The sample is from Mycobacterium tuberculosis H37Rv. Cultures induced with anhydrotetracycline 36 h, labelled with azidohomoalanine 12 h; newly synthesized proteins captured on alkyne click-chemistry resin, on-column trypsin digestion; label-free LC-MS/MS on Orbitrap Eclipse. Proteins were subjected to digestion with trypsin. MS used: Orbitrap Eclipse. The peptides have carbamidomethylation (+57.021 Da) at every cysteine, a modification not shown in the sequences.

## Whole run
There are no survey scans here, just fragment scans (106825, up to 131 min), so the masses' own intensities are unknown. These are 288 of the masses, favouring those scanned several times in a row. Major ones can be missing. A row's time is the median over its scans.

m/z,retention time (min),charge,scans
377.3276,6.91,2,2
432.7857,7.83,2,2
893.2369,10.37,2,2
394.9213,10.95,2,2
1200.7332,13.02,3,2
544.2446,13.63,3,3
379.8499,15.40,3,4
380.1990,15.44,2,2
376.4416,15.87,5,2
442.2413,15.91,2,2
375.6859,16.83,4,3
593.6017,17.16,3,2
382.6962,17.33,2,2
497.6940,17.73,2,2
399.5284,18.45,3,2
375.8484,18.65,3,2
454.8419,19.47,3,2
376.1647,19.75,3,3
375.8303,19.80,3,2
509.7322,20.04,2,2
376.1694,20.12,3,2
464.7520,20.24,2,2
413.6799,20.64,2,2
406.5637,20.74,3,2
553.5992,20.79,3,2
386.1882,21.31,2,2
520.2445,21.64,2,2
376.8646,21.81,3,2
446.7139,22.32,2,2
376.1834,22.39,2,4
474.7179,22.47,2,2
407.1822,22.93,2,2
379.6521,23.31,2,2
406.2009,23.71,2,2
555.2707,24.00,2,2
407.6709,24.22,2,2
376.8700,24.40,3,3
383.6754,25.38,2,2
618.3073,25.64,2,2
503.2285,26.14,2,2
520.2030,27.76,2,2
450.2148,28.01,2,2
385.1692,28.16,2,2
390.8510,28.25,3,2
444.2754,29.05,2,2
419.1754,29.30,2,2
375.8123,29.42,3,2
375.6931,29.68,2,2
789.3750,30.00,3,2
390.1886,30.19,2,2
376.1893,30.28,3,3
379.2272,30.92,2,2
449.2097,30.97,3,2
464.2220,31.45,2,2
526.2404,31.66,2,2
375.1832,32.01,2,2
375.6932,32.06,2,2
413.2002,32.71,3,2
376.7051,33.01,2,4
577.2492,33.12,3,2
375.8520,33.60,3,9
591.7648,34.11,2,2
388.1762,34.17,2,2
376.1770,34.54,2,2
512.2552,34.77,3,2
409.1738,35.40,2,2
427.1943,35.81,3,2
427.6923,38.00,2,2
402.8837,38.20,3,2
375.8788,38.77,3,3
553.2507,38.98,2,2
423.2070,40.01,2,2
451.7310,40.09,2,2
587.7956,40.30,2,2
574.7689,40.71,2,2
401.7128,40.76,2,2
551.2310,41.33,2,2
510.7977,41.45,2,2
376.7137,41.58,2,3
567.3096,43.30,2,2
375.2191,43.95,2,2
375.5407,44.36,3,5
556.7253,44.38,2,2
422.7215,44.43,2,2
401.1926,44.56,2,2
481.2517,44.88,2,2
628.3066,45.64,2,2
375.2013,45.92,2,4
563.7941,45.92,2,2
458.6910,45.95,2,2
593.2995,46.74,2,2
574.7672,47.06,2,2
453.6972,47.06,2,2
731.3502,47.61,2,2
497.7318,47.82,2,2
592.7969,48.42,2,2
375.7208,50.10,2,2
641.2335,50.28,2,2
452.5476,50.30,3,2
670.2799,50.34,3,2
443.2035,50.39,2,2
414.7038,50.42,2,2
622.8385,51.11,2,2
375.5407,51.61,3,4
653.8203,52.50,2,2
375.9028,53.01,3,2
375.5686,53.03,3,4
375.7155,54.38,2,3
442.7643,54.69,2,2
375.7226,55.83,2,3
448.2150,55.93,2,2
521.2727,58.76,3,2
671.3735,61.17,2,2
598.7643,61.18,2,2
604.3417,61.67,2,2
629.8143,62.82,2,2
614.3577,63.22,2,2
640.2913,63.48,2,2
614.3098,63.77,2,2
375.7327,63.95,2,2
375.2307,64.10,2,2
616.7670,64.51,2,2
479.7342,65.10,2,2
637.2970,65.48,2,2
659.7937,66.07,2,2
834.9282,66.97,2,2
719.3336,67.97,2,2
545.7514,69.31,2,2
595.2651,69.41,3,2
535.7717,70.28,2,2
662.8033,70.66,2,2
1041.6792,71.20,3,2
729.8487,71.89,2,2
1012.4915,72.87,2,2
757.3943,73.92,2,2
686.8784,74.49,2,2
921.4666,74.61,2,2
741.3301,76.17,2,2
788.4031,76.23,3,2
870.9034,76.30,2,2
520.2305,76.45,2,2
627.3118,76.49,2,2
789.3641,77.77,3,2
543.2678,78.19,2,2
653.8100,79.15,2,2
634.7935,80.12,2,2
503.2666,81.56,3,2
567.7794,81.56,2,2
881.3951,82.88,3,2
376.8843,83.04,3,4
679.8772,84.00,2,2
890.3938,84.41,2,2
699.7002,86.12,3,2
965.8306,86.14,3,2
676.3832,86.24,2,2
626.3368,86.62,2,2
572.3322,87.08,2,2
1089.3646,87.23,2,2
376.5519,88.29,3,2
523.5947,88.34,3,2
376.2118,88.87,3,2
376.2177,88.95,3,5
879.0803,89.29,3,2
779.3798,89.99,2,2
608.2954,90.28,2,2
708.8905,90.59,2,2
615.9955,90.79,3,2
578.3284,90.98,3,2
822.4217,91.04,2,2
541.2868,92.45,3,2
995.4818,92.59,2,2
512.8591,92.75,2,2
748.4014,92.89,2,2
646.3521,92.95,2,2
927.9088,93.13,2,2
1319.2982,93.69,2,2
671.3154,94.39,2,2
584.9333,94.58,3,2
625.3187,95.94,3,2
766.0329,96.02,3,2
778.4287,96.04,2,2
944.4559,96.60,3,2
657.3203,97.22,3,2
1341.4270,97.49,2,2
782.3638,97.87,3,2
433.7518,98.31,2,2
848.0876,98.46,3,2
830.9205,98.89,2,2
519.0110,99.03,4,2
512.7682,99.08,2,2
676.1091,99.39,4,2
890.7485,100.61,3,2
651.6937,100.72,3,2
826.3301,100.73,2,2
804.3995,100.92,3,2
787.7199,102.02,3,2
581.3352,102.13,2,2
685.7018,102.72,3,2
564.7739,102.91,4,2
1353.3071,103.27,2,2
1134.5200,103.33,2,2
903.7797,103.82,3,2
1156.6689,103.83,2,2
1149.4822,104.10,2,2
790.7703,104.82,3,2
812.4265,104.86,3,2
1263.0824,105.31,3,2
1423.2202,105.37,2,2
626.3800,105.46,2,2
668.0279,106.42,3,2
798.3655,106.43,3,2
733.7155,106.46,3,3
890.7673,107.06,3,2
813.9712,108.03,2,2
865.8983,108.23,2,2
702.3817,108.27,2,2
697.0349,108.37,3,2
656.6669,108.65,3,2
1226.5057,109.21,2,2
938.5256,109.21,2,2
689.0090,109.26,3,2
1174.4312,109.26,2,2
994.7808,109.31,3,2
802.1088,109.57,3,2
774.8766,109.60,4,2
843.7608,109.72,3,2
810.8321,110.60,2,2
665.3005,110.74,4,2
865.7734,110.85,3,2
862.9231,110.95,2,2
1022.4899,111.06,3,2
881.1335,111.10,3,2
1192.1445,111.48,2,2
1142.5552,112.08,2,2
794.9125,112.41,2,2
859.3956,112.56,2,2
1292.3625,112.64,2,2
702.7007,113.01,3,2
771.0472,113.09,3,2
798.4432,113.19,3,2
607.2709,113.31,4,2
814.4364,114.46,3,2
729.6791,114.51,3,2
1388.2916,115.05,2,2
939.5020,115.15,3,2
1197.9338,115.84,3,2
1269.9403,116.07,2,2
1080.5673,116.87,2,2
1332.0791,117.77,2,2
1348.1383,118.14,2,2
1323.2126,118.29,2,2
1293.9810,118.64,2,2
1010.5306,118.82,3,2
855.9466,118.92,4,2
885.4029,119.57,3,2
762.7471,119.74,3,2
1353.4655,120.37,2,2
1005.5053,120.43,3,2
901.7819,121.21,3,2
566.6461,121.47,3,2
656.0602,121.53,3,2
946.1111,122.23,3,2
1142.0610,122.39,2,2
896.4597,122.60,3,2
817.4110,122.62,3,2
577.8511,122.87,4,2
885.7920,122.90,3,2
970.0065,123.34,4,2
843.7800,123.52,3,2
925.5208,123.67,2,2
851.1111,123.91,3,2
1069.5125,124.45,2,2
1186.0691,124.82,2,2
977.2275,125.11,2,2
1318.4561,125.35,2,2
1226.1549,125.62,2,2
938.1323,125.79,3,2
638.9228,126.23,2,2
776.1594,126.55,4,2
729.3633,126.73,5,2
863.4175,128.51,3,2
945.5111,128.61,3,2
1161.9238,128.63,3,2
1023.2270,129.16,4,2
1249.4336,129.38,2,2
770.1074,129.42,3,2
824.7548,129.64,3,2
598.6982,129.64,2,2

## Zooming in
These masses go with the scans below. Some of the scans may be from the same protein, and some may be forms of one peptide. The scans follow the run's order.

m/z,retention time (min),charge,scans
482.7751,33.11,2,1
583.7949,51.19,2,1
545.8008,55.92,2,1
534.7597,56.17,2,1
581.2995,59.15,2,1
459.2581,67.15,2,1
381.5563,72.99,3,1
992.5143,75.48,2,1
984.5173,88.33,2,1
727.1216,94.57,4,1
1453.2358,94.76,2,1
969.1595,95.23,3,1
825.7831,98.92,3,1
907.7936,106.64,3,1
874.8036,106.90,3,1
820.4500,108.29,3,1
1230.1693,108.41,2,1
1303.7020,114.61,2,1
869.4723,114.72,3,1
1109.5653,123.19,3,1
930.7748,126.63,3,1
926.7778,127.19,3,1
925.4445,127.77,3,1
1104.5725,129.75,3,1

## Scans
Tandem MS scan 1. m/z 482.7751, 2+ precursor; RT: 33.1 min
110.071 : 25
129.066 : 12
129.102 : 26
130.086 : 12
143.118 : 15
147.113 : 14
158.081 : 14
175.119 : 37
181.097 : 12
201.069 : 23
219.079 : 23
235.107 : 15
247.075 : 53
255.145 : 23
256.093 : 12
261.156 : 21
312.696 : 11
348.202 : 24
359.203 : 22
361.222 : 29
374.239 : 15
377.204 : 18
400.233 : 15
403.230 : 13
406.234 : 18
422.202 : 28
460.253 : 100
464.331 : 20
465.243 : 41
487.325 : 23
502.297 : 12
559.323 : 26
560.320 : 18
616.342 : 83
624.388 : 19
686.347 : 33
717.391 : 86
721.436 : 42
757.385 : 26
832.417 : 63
First choice: AGNPHLLGGK with an M+1 precursor, confident
From: Conserved protein (Rv1628c, O06145)
Annotation: {"H immonium": 110.071, "b_2": 129.066, "y_1-H2O": 129.102, "y_1-NH3": 130.086, "y_1": 147.113, "y_3": 261.156, "y_6++": 312.696, "y_7++": 361.222, "y_4": 374.239, "y_5": 487.325, "y_6": 624.388, "y_7": 721.436}

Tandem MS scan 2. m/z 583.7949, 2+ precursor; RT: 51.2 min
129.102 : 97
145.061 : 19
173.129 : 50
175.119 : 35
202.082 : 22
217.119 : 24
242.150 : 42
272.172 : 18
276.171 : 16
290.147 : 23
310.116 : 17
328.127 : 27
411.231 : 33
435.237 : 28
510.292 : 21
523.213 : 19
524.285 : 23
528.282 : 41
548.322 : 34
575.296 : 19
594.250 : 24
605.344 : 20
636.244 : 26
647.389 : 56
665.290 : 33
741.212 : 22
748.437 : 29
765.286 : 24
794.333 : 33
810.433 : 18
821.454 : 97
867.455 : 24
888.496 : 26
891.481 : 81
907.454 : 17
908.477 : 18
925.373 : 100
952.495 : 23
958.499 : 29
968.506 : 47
First choice: SGGGSPTVHIGPT, confident
From: Serine protease, putative (MT0133, L7N4F0)
Annotation: {"b_2": 145.061, "b_3": 202.082, "y_2": 217.119, "b_5-H2O": 328.127, "y_8++": 411.231, "internal PTVH": 435.237, "y_5": 524.285, "internal PTVHI": 548.322, "y_6-H2O": 605.344, "y_8": 821.454, "y_9": 908.477}

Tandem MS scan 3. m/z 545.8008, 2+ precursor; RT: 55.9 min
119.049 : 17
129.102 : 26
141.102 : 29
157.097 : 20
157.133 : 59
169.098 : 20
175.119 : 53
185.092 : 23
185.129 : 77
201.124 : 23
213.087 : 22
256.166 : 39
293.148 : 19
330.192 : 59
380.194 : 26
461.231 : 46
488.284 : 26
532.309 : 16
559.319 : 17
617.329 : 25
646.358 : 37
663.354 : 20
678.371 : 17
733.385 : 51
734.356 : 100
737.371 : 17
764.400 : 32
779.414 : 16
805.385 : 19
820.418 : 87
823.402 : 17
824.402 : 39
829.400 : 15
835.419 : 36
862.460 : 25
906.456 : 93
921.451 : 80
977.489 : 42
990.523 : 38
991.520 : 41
First choice: IAAATMLGQSK, fairly confident
From: L-glutamate gamma-semialdehyde dehydrogenase (rocA, O50443)
Annotation: {"y_1-H2O": 129.102, "a_2": 157.133, "b_2": 185.129, "b_3": 256.166, "y_5": 532.309, "y_6": 663.354, "y_7": 764.400, "y_8": 835.419, "y_9": 906.456, "y_10": 977.489}
Another precursor seems to contribute: VGLSSSALAER, 2+, precursor 545.30. Ions: b_2 157.097, y_1 175.119, y_4 488.284, y_5 559.319, y_7 733.385, y_8 820.418, y_10 990.523

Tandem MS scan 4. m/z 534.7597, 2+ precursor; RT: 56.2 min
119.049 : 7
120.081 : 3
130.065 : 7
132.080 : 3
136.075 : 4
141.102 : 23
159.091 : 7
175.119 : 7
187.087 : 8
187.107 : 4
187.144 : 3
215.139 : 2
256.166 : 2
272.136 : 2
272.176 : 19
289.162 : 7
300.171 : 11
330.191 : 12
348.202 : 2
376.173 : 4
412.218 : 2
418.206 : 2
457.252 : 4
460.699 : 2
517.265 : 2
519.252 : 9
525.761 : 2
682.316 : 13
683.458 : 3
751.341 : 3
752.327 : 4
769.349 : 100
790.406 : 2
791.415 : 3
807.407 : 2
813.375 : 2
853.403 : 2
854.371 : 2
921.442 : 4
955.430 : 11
First choice: LWSYTENR, confident
From: Conserved protein (Rv1628c, O06145)
Annotation: {"Y immonium": 136.075, "W immonium": 159.091, "y_1": 175.119, "y_2-NH3": 272.136, "a_2": 272.176, "y_2": 289.162, "b_2": 300.171, "y_6-H2O++": 376.173, "y_3": 418.206, "y_4": 519.252, "y_5": 682.316, "y_6-H2O": 751.341, "y_6-NH3": 752.327, "y_6": 769.349, "y_7": 955.430}

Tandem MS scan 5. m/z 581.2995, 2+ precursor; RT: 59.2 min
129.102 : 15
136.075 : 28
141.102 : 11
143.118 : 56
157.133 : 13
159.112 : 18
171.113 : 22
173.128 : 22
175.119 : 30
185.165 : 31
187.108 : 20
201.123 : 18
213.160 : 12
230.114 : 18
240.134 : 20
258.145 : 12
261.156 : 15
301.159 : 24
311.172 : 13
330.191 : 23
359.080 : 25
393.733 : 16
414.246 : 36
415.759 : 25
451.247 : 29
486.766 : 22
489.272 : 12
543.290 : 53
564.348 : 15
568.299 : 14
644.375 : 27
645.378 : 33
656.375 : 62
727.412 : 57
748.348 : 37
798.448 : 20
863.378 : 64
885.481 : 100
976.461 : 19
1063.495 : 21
First choice: DLGAAVYPAER, tentative
From: RNA-binding protein (Rv1976c, O53977), if the peptide is right
Annotation: {"Y immonium": 136.075, "y_1": 175.119, "a_2": 201.123, "a_3": 258.145}

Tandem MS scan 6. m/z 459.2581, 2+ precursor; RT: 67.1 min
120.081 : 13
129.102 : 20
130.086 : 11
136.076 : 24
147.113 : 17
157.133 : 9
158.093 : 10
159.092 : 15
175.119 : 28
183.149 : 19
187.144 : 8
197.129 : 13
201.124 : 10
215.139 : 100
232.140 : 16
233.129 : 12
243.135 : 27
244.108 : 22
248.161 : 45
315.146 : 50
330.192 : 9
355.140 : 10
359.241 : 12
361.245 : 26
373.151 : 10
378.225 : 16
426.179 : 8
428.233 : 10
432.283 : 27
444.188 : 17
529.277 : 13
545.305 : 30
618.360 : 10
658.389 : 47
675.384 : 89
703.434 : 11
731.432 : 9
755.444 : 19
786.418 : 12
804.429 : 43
First choice: LEGWAITK, confident
From: RNA-binding protein (Rv1976c, O53977)
Annotation: {"y_1-H2O": 129.102, "y_1-NH3": 130.086, "y_1": 147.113, "W immonium": 159.092, "a_2": 215.139, "b_2": 243.135, "internal GW": 244.108, "y_2": 248.161, "internal GWA": 315.146, "internal EGW-H2O": 355.140, "y_3": 361.245, "internal EGW": 373.151, "internal GWAI": 428.233, "y_4": 432.283, "internal EGWA": 444.188, "y_5": 618.360, "y_6": 675.384, "y_7-H2O": 786.418, "y_7": 804.429}
Another precursor seems to contribute: YPLADALR, 2+, precursor 459.76. Ions: y_1 175.119, y_3 359.241, y_5 545.305, y_6 658.389, y_7 755.444

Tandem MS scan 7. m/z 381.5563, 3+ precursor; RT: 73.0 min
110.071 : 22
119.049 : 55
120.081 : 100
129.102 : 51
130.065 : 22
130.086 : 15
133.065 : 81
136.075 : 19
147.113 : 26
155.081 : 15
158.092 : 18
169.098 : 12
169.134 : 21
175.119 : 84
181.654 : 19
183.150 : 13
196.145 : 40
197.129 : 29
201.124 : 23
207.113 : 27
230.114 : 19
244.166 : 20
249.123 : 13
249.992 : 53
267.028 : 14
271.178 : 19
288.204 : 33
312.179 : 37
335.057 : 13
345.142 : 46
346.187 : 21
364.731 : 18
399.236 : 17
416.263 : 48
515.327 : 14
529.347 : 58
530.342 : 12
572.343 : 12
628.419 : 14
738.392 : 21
First choice: TQDVAVLQLR, confident
From: Serine protease, putative (MT0133, L7N4F0)
Annotation: {"y_1-NH3": 158.092, "y_1": 175.119, "b_2": 230.114, "y_2-NH3": 271.178, "y_2": 288.204, "b_3": 345.142, "y_3-NH3": 399.236, "y_3": 416.263, "y_4": 529.347, "y_5": 628.419}

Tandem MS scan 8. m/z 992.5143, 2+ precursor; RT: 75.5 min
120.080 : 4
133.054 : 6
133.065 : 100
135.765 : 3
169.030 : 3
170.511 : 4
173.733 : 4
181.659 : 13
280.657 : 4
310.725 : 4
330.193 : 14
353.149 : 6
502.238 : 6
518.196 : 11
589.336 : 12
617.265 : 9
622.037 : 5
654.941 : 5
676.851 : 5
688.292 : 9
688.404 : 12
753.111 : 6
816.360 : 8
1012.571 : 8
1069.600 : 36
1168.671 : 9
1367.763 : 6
First choice: DPSAM[Oxidation]VAQVGPQVVNINTK, fairly confident
From: Serine protease, putative (MT0133, L7N4F0)
Annotation: {"b_4-H2O": 353.149, "internal PSAM[Oxidation]V": 502.238, "b_5": 518.196, "y_5": 589.336, "b_6": 617.265, "b_7": 688.292, "y_6": 688.404, "b_8": 816.360, "y_9": 1012.571, "y_10": 1069.600, "y_11": 1168.671, "y_13": 1367.763}

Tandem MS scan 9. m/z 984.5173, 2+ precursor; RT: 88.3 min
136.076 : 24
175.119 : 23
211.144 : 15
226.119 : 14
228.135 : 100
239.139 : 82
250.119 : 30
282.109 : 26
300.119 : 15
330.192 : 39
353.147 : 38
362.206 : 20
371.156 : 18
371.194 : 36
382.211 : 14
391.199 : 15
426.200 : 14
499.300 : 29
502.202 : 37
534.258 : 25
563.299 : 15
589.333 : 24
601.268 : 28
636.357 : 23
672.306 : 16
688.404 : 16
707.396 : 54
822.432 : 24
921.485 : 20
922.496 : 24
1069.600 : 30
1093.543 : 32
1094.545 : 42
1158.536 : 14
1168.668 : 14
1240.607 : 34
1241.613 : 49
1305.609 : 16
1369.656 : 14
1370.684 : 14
Relative to scan 8, this peptide measures about 15.99 Da lighter. Recurring here: scan 8's y_5, y_6, y_10 and y_11. Moved by the same mass: scan 8's b_5 to 502.202, b_6 to 601.268, b_7 to 672.306.
First choice: DPSAMVAQVGPQVVNINTK, confident
From: Serine protease, putative (MT0133, L7N4F0)
Annotation: {"b_3-H2O": 282.109, "b_3": 300.119, "b_4-H2O": 353.147, "y_3": 362.206, "b_4": 371.156, "internal QVGP": 382.211, "b_5": 502.202, "y_5": 589.333, "b_6": 601.268, "b_7": 672.306, "y_6": 688.404, "y_10": 1069.600, "y_11": 1168.668}

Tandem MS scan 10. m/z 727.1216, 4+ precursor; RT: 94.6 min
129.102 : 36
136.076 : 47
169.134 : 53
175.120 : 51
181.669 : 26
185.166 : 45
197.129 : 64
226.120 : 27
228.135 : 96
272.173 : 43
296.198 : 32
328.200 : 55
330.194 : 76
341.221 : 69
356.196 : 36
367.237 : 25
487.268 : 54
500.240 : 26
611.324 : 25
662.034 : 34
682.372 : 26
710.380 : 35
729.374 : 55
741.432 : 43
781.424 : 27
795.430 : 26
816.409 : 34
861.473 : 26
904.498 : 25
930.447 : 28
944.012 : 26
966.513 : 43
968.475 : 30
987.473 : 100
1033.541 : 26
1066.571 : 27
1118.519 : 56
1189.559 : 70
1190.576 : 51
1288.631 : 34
First choice: GAGGLPSAAIGGGVAVGEPVVAMGNSGGQGGTPR, fairly confident
From: Serine protease, putative (MT0133, L7N4F0)
Annotation: {"y_1": 175.120, "internal GGL": 228.135, "y_2": 272.173, "internal PVV": 296.198, "a_5": 328.200, "b_5": 356.196, "internal PVVA": 367.237, "y_5": 487.268, "b_8": 611.324, "b_9": 682.372, "y_8": 729.374, "b_10": 795.430, "y_9": 816.409, "y_10": 930.447, "b_13": 966.513, "y_11": 987.473, "y_12": 1118.519, "y_13": 1189.559, "y_14": 1288.631}

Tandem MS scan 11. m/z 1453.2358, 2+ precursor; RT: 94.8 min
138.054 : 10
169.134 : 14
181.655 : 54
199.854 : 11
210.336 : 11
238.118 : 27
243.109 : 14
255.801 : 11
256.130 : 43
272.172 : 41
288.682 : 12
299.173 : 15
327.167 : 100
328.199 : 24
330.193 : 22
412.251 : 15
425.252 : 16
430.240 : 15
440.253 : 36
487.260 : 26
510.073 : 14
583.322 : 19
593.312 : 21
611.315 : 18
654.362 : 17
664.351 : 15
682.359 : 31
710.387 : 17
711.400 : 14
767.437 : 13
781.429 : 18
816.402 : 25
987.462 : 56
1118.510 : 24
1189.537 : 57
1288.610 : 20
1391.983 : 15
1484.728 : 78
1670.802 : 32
Same neutral mass as scan 10, at another charge and at about the same time. Shared peaks include scan 10's b_9, y_2, y_5, y_9, y_11, y_12, y_13 and y_14.
First choice: GAGGLPSAAIGGGVAVGEPVVAMGNSGGQGGTPR, fairly confident
From: Serine protease, putative (MT0133, L7N4F0)
Annotation: {"internal PSA-H2O": 238.118, "b_4": 243.109, "internal PSA": 256.130, "y_2": 272.172, "internal AGGL": 299.173, "internal PSAA": 327.167, "y_4": 430.240, "internal PSAAI": 440.253, "y_5": 487.260, "a_8": 583.322, "b_8-H2O": 593.312, "b_8": 611.315, "a_9": 654.362, "b_9": 682.359, "y_9": 816.402, "y_11": 987.462, "y_12": 1118.510, "y_13": 1189.537, "y_14": 1288.610, "y_16": 1484.728, "y_18": 1670.802}

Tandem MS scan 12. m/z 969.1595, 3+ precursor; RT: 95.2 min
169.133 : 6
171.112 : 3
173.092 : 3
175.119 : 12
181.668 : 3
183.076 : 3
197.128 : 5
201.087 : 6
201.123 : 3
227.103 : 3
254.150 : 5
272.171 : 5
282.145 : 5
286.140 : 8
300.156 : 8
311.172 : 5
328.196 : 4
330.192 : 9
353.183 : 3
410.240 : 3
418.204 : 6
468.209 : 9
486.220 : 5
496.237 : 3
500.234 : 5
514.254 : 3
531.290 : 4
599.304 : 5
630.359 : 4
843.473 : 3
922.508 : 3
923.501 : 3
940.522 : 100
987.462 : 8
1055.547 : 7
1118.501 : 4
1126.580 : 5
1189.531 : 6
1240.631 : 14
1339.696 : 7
The same neutral mass as scan 11, in a different charge state and at about the same time. The peaks in common include scan 11's y_2, y_11, y_12 and y_13.
First choice: GAGGLPSAAIGGGVAVGEPVVAMGNSGGQGGTPR, tentative
From: Serine protease, putative (MT0133, L7N4F0), if the peptide is right
Annotation: {"y_1": 175.119, "y_2": 272.171, "y_11": 987.462, "y_12": 1118.501, "y_13": 1189.531}

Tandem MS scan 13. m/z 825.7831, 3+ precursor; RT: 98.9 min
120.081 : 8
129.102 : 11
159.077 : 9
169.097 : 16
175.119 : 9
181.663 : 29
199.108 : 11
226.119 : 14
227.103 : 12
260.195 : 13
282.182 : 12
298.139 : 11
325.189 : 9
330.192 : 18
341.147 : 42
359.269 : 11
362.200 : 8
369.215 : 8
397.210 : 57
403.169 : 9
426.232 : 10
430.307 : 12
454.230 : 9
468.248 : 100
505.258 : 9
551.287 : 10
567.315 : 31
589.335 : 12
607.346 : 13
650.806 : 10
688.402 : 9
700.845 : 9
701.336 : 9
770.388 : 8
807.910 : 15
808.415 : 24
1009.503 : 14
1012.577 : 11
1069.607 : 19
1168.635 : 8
Compared with scan 8, the neutral mass is about 491.31 Da heavier. Shared peaks include scan 8's y_5, y_6, y_9 and y_10. Shifted by that mass: scan 8's b_5 to 1009.503 (b_10 here).
First choice: PALPLDPSAM[Oxidation]VAQVGPQVVNINTK, fairly confident
From: Serine protease, putative (MT0133, L7N4F0)
Annotation: {"y_1-H2O": 129.102, "b_2": 169.097, "b_3": 282.182, "y_3": 362.200, "y_5": 589.335, "b_6": 607.346, "y_6": 688.402, "b_10": 1009.503, "y_9": 1012.577, "y_10": 1069.607}

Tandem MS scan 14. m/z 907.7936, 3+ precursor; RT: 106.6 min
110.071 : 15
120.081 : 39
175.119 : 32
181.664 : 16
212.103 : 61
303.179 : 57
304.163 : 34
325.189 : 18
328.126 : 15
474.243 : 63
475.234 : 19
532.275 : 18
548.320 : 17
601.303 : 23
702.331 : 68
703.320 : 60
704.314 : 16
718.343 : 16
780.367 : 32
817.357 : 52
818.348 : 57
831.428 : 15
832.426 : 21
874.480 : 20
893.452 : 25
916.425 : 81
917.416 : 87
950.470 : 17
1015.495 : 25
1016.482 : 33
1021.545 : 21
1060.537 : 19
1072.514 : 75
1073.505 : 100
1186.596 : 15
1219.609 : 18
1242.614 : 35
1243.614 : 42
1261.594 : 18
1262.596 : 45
First choice: SGGGSPTVHIGPTAFLGLGVVDNNGNGAR, fairly confident
From: Serine protease, putative (MT0133, L7N4F0)
Annotation: {"H immonium": 110.071, "F immonium": 120.081, "y_1": 175.119, "y_3": 303.179, "b_5-H2O": 328.126, "y_5": 474.243, "internal PTVHI": 548.320, "b_14-H2O++": 601.303, "y_7": 702.331, "b_9": 780.367, "y_8": 817.357, "b_10": 893.452, "y_9": 916.425, "b_11": 950.470, "y_10": 1015.495, "y_11": 1072.514, "b_14": 1219.609, "y_13": 1242.614, "y_13 iso1": 1243.614}
Another precursor seems to contribute: DIPNISDEVLADLDER, 2+, precursor 907.45. Ions: y_2 304.163, y_4 532.275, y_6 718.343, y_7 831.428, y_11 1261.594

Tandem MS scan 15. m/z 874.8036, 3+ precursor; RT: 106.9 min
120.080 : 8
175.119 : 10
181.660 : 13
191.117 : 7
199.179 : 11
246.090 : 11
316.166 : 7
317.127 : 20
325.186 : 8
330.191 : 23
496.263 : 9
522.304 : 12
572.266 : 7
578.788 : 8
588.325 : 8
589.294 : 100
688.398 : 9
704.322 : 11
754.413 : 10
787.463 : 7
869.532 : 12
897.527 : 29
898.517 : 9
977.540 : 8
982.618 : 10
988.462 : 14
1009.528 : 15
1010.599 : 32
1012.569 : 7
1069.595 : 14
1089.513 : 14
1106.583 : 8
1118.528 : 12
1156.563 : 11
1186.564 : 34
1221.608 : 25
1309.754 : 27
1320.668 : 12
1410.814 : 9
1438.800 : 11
Relative to scan 13, this peptide measures about 147.06 Da heavier. Shared peaks include scan 13's y_6, y_9 and y_10. Moved by the same mass: scan 13's b_2 to 316.166 (b_3 here), b_6 to 754.413 (b_7 here), b_10 to 1156.563 (b_11 here).
First choice: FPALPLDPSAM[Oxidation]VAQVGPQVVNINTK, fairly confident
From: Serine protease, putative (MT0133, L7N4F0)
Annotation: {"F immonium": 120.080, "b_3": 316.166, "y_6": 688.398, "b_7": 754.413, "y_7": 787.463, "y_8-H2O": 897.527, "b_10": 1009.528, "y_9": 1012.569, "y_10": 1069.595, "b_11": 1156.563}

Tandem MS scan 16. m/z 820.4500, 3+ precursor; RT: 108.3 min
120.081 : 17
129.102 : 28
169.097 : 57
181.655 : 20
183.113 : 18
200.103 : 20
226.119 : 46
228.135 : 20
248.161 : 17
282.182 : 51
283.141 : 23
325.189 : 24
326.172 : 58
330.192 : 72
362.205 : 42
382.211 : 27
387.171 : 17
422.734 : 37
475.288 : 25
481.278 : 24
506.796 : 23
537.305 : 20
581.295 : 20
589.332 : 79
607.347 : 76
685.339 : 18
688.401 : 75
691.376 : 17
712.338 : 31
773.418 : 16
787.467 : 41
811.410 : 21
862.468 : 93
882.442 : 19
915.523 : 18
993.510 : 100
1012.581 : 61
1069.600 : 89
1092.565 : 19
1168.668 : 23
Compared with scan 13, the neutral mass is about 16.00 Da lighter. Recurring here: that scan's b_2, b_3, b_6, y_3, y_5, y_6, y_9 and y_10. Shifted by that mass: that scan's b_10 to 993.510.
First choice: PALPLDPSAMVAQVGPQVVNINTK, confident
From: Serine protease, putative (MT0133, L7N4F0)
Annotation: {"y_1-H2O": 129.102, "b_2": 169.097, "internal AQ": 200.103, "internal PQ": 226.119, "internal QV": 228.135, "y_2": 248.161, "b_3": 282.182, "internal GPQ": 283.141, "internal PQV": 325.189, "internal PLD": 326.172, "y_3": 362.205, "internal QVGP": 382.211, "internal PSAM": 387.171, "y_4": 475.288, "y_9++": 506.796, "internal PLDPSA": 581.295, "y_5": 589.332, "b_6": 607.347, "y_6": 688.401, "b_8-H2O": 773.418, "y_7": 787.467, "b_9": 862.468, "y_8": 915.523, "b_10": 993.510, "y_9": 1012.581, "y_10": 1069.600, "y_11": 1168.668}

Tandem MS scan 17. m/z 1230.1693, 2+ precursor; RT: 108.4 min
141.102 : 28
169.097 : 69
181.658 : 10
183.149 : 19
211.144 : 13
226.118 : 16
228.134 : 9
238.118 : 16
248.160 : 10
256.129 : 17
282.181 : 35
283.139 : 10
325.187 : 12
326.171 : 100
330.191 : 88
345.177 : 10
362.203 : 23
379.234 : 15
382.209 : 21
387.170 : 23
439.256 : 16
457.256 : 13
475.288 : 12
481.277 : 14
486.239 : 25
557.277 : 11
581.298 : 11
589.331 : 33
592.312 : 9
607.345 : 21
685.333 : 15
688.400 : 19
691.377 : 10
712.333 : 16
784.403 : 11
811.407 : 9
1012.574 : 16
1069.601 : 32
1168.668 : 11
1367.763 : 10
The same neutral mass as scan 16, at another charge and at about the same time. Recurring here: scan 16's y_2, y_3, y_4, y_5, y_6, y_9, y_10 and y_11.
First choice: PALPLDPSAMVAQVGPQVVNINTK, confident
From: Serine protease, putative (MT0133, L7N4F0)
Annotation: {"a_2": 141.102, "b_2": 169.097, "internal LP-CO": 183.149, "internal LP": 211.144, "internal PQ": 226.118, "internal QV": 228.134, "internal PSA-H2O": 238.118, "y_2": 248.160, "internal PSA": 256.129, "b_3": 282.181, "internal GPQ": 283.139, "internal PQV": 325.187, "internal PLD": 326.171, "y_3-NH3": 345.177, "y_3": 362.203, "b_4": 379.234, "internal QVGP": 382.209, "internal PSAM": 387.170, "internal LPLD": 439.256, "y_4": 475.288, "internal PSAMV": 486.239, "internal PSAMVA": 557.277, "y_5": 589.331, "b_6": 607.345, "y_6": 688.400, "y_9": 1012.574, "y_10": 1069.601, "y_11": 1168.668, "y_13": 1367.763}

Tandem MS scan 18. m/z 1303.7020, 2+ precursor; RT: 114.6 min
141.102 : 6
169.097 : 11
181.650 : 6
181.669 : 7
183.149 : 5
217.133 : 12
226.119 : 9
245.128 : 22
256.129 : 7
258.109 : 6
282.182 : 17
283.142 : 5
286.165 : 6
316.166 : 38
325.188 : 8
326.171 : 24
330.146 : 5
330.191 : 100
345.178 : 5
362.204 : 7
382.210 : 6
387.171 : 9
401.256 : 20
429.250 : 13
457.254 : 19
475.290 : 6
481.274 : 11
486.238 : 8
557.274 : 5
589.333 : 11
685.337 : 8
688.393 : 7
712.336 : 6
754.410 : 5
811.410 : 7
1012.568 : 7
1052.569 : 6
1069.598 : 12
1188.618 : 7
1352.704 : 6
Against scan 15, this peptide measures about 16.00 Da lighter. The peaks in common include that scan's b_3, b_7, y_6, y_9 and y_10.
First choice: FPALPLDPSAMVAQVGPQVVNINTK, fairly confident
From: Serine protease, putative (MT0133, L7N4F0)
Annotation: {"a_2": 217.133, "b_2": 245.128, "internal PSA": 256.129, "internal PAL": 282.182, "internal GPQ": 283.142, "b_3": 316.166, "internal PQV": 325.188, "internal PLD": 326.171, "y_3-NH3": 345.178, "y_3": 362.204, "internal QVGP": 382.210, "internal PSAM": 387.171, "a_4": 401.256, "b_4": 429.250, "y_4": 475.290, "internal PSAMV": 486.238, "internal PSAMVA": 557.274, "y_5": 589.333, "y_6": 688.393, "b_7": 754.410, "y_9": 1012.568, "y_10-NH3": 1052.569, "y_10": 1069.598}

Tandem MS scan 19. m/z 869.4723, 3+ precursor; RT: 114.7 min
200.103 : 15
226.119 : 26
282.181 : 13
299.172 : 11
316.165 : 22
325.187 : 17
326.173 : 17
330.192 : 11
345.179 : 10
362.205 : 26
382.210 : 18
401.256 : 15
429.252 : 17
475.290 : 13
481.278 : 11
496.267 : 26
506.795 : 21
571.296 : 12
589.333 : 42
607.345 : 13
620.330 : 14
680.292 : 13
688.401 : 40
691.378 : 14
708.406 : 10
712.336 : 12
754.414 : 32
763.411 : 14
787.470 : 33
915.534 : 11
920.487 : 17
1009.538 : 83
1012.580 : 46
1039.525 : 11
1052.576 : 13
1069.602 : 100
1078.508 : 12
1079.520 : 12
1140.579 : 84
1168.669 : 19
Same neutral mass as scan 18, at another charge and at about the same time. Recurring here: scan 18's b_4, b_7, y_3, y_4, y_5, y_6, y_9 and y_10.
First choice: FPALPLDPSAMVAQVGPQVVNINTK, confident
From: Serine protease, putative (MT0133, L7N4F0)
Annotation: {"internal AQ": 200.103, "internal PQ": 226.119, "internal PAL": 282.181, "internal VAQ": 299.172, "b_3": 316.165, "internal PQV": 325.187, "internal PLD": 326.173, "y_3-NH3": 345.179, "y_3": 362.205, "internal QVGP": 382.210, "a_4": 401.256, "b_4": 429.252, "y_4": 475.290, "y_9++": 506.795, "y_5": 589.333, "internal PALPLD": 607.345, "y_6": 688.401, "b_7": 754.414, "y_7": 787.470, "y_8": 915.534, "b_9-H2O": 920.487, "b_10": 1009.538, "y_9": 1012.580, "y_10-NH3": 1052.576, "y_10": 1069.602, "b_11": 1140.579, "y_11": 1168.669}

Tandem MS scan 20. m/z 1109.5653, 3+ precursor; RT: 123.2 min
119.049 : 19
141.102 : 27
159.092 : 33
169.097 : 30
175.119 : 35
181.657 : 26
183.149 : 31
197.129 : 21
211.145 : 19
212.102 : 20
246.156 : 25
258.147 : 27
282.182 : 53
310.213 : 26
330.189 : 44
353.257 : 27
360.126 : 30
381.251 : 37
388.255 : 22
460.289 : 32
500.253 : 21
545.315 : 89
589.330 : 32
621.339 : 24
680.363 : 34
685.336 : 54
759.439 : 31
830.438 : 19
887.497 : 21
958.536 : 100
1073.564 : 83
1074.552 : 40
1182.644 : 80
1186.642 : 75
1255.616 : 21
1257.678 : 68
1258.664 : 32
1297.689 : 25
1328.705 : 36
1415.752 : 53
First choice: LM[Oxidation]AGAGPAPM[Oxidation]LAAAAGWQTLSAALDAQAVELTAR, fairly confident
From: PPE family immunomodulator PPE68 (PPE68, P9WHW9)
Annotation: {"internal PA-CO": 141.102, "W immonium": 159.092, "internal PA": 169.097, "y_1": 175.119, "b_2-CH4SO": 197.129, "y_2": 246.156, "y_4": 460.289, "internal PM[Oxidation]LAA": 500.253, "y_5": 589.330, "b_8-CH4SO": 621.339, "b_8": 685.336, "y_7": 759.439, "y_8": 887.497, "y_9": 958.536, "y_10": 1073.564, "y_11": 1186.642, "b_14": 1255.616, "y_12": 1257.678, "y_13": 1328.705, "y_14": 1415.752}

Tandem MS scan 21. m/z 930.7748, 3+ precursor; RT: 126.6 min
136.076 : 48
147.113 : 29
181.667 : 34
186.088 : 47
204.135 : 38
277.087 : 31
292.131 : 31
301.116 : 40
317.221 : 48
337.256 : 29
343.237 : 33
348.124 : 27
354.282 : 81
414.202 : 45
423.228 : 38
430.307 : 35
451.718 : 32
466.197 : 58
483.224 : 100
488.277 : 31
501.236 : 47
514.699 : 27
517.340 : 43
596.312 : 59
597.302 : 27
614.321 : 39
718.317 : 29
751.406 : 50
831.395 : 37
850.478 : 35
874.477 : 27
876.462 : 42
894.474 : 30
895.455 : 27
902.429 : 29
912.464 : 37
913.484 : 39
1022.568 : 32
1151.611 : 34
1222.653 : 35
First choice: M[Oxidation]WNQAALAM[Oxidation]EVYQAETAVNTLFEK, fairly confident
From: PPE family immunomodulator PPE68 (PPE68, P9WHW9)
Annotation: {"Y immonium": 136.076, "y_1": 147.113, "internal AM[Oxidation]E": 348.124, "y_3": 423.228, "b_6": 718.317, "y_6": 751.406, "b_7": 831.395, "y_7": 850.478, "b_8": 902.429, "y_9": 1022.568, "y_10": 1151.611, "y_11": 1222.653}

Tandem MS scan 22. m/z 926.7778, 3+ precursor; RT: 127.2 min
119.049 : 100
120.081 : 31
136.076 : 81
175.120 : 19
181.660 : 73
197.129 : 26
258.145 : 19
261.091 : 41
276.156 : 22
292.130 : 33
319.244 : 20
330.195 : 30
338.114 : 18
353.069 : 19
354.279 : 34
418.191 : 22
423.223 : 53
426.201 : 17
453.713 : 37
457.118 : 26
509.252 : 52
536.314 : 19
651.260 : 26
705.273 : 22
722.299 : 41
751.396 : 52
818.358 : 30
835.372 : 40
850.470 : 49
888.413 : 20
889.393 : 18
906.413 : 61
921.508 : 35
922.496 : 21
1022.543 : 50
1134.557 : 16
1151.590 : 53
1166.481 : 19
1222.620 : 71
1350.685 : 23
Against scan 21, this peptide measures about 11.99 Da lighter. The peaks in common include scan 21's y_3, y_6, y_7 and y_10.
First choice: M[Oxidation]W[Trp->Kynurenin]NQAALAMEVYQAETAVNTLFEK, fairly confident
From: PPE family immunomodulator PPE68 (PPE68, P9WHW9)
Annotation: {"F immonium": 120.081, "Y immonium": 136.076, "y_2-H2O": 258.145, "internal ME": 261.091, "y_2": 276.156, "internal YQ": 292.130, "b_2": 338.114, "y_3": 423.223, "y_4": 536.314, "b_5": 651.260, "b_6-NH3": 705.273, "b_6": 722.299, "y_6": 751.396, "b_7-NH3": 818.358, "b_7": 835.372, "y_7": 850.470, "b_8-H2O": 888.413, "b_8-NH3": 889.393, "b_8": 906.413, "y_8": 921.508, "y_9": 1022.543, "y_10-NH3": 1134.557, "y_10": 1151.590, "b_10": 1166.481, "y_11": 1222.620, "y_12": 1350.685}

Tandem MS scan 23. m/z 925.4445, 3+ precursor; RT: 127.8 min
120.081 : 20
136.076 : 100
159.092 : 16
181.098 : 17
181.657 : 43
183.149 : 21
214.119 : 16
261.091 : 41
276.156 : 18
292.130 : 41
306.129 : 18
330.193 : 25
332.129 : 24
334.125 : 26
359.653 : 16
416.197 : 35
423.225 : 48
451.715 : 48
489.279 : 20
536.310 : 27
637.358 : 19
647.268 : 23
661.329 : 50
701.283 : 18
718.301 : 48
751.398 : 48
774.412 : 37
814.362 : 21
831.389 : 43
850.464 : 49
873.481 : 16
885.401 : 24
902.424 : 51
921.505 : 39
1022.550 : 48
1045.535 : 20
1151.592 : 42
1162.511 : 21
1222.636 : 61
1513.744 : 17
Compared with scan 21, this peptide measures about 15.99 Da lighter. Recurring here: scan 21's b_7, b_8, y_3, y_6, y_7, y_9, y_10 and y_11.
First choice: M[Oxidation]WNQAALAMEVYQAETAVNTLFEK, confident
From: PPE family immunomodulator PPE68 (PPE68, P9WHW9)
Annotation: {"F immonium": 120.081, "Y immonium": 136.076, "W immonium": 159.092, "internal VN": 214.119, "internal ME": 261.091, "y_2": 276.156, "internal YQ": 292.130, "a_2": 306.129, "internal AME": 332.129, "b_2": 334.125, "y_3": 423.225, "y_4": 536.310, "y_5": 637.358, "b_5": 647.268, "b_6-NH3": 701.283, "b_6": 718.301, "y_6": 751.398, "b_7-NH3": 814.362, "b_7": 831.389, "y_7": 850.464, "b_8-NH3": 885.401, "b_8": 902.424, "y_8": 921.505, "y_9": 1022.550, "y_10": 1151.592, "b_10": 1162.511, "y_11": 1222.636, "y_13": 1513.744}

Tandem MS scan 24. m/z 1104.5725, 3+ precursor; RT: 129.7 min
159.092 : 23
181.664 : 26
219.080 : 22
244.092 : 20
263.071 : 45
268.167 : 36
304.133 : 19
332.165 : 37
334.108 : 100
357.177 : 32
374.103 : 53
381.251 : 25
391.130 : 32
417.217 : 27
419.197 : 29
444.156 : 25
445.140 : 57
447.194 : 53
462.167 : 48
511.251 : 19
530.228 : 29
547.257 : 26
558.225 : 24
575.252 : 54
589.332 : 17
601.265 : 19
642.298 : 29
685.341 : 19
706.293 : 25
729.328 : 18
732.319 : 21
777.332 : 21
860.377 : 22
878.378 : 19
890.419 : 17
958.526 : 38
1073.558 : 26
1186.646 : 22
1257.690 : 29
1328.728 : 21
First choice: LM[Oxidation]AGAGPAPMLAAAAGWQTLSAALDAQAVELTAR with an M+1 precursor, tentative
From: PPE family immunomodulator PPE68 (PPE68, P9WHW9), if the peptide is right
Annotation: {"W immonium": 159.092, "b_3-CH4SO": 268.167, "b_3": 332.165, "y_5": 589.332, "b_8": 685.341, "y_9": 958.526, "y_10": 1073.558, "y_11": 1186.646, "y_12": 1257.690, "y_13": 1328.728}

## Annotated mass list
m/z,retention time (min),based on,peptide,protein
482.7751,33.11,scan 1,AGNPHLLGGK with an M+1 precursor,Conserved protein (O06145)
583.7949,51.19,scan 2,SGGGSPTVHIGPT,"Serine protease, putative (L7N4F0)"
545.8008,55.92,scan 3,IAAATMLGQSK,rocA
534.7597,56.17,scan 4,LWSYTENR,Conserved protein (O06145)
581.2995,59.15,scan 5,DLGAAVYPAER (uncertain),"RNA-binding protein (O53977), if the peptide is right"
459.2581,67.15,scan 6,LEGWAITK,RNA-binding protein (O53977)
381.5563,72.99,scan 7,TQDVAVLQLR,"Serine protease, putative (L7N4F0)"
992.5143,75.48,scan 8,DPSAM[Oxidation]VAQVGPQVVNINTK,"Serine protease, putative (L7N4F0)"
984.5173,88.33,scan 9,DPSAMVAQVGPQVVNINTK,"Serine protease, putative (L7N4F0)"
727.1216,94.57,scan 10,GAGGLPSAAIGGGVAVGEPVVAMGNSGGQGGTPR,"Serine protease, putative (L7N4F0)"
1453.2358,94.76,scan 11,GAGGLPSAAIGGGVAVGEPVVAMGNSGGQGGTPR,"Serine protease, putative (L7N4F0)"
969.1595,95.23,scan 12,GAGGLPSAAIGGGVAVGEPVVAMGNSGGQGGTPR (uncertain),"Serine protease, putative (L7N4F0), if the peptide is right"
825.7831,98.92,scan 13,PALPLDPSAM[Oxidation]VAQVGPQVVNINTK,"Serine protease, putative (L7N4F0)"
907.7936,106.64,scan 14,SGGGSPTVHIGPTAFLGLGVVDNNGNGAR,"Serine protease, putative (L7N4F0)"
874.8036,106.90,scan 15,FPALPLDPSAM[Oxidation]VAQVGPQVVNINTK,"Serine protease, putative (L7N4F0)"
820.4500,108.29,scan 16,PALPLDPSAMVAQVGPQVVNINTK,"Serine protease, putative (L7N4F0)"
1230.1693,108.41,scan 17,PALPLDPSAMVAQVGPQVVNINTK,"Serine protease, putative (L7N4F0)"
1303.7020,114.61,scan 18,FPALPLDPSAMVAQVGPQVVNINTK,"Serine protease, putative (L7N4F0)"
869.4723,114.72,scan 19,FPALPLDPSAMVAQVGPQVVNINTK,"Serine protease, putative (L7N4F0)"
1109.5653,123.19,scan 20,LM[Oxidation]AGAGPAPM[Oxidation]LAAAAGWQTLSAALDAQAVELTAR,PPE68
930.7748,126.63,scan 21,M[Oxidation]WNQAALAM[Oxidation]EVYQAETAVNTLFEK,PPE68
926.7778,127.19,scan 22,M[Oxidation]W[Trp->Kynurenin]NQAALAMEVYQAETAVNTLFEK,PPE68
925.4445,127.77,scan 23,M[Oxidation]WNQAALAMEVYQAETAVNTLFEK,PPE68
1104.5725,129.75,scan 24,LM[Oxidation]AGAGPAPMLAAAAGWQTLSAALDAQAVELTAR with an M+1 precursor (uncertain),"PPE68, if the peptide is right"

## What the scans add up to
- Scans 1 and 4: 2 peptides of Conserved protein (Rv1628c, O06145). These scans cover residues 20-29 and 66-73 of its 163 residues.
- Scans 2, 7, 8, 9, 10, 11, 13, 14, 15, 16, 17, 18 and 19: 7 peptides of Serine protease, putative (MT0133, L7N4F0). These scans cover residues 45-69, 124-167 and 255-283 of its 355 residues. Scan 12 may belong here too.
- Scans 20, 21, 22 and 23: 2 peptides of PPE family immunomodulator PPE68 (PPE68, P9WHW9). These scans cover residues 15-48 and 143-166 of its 368 residues. Scan 24 may belong here too.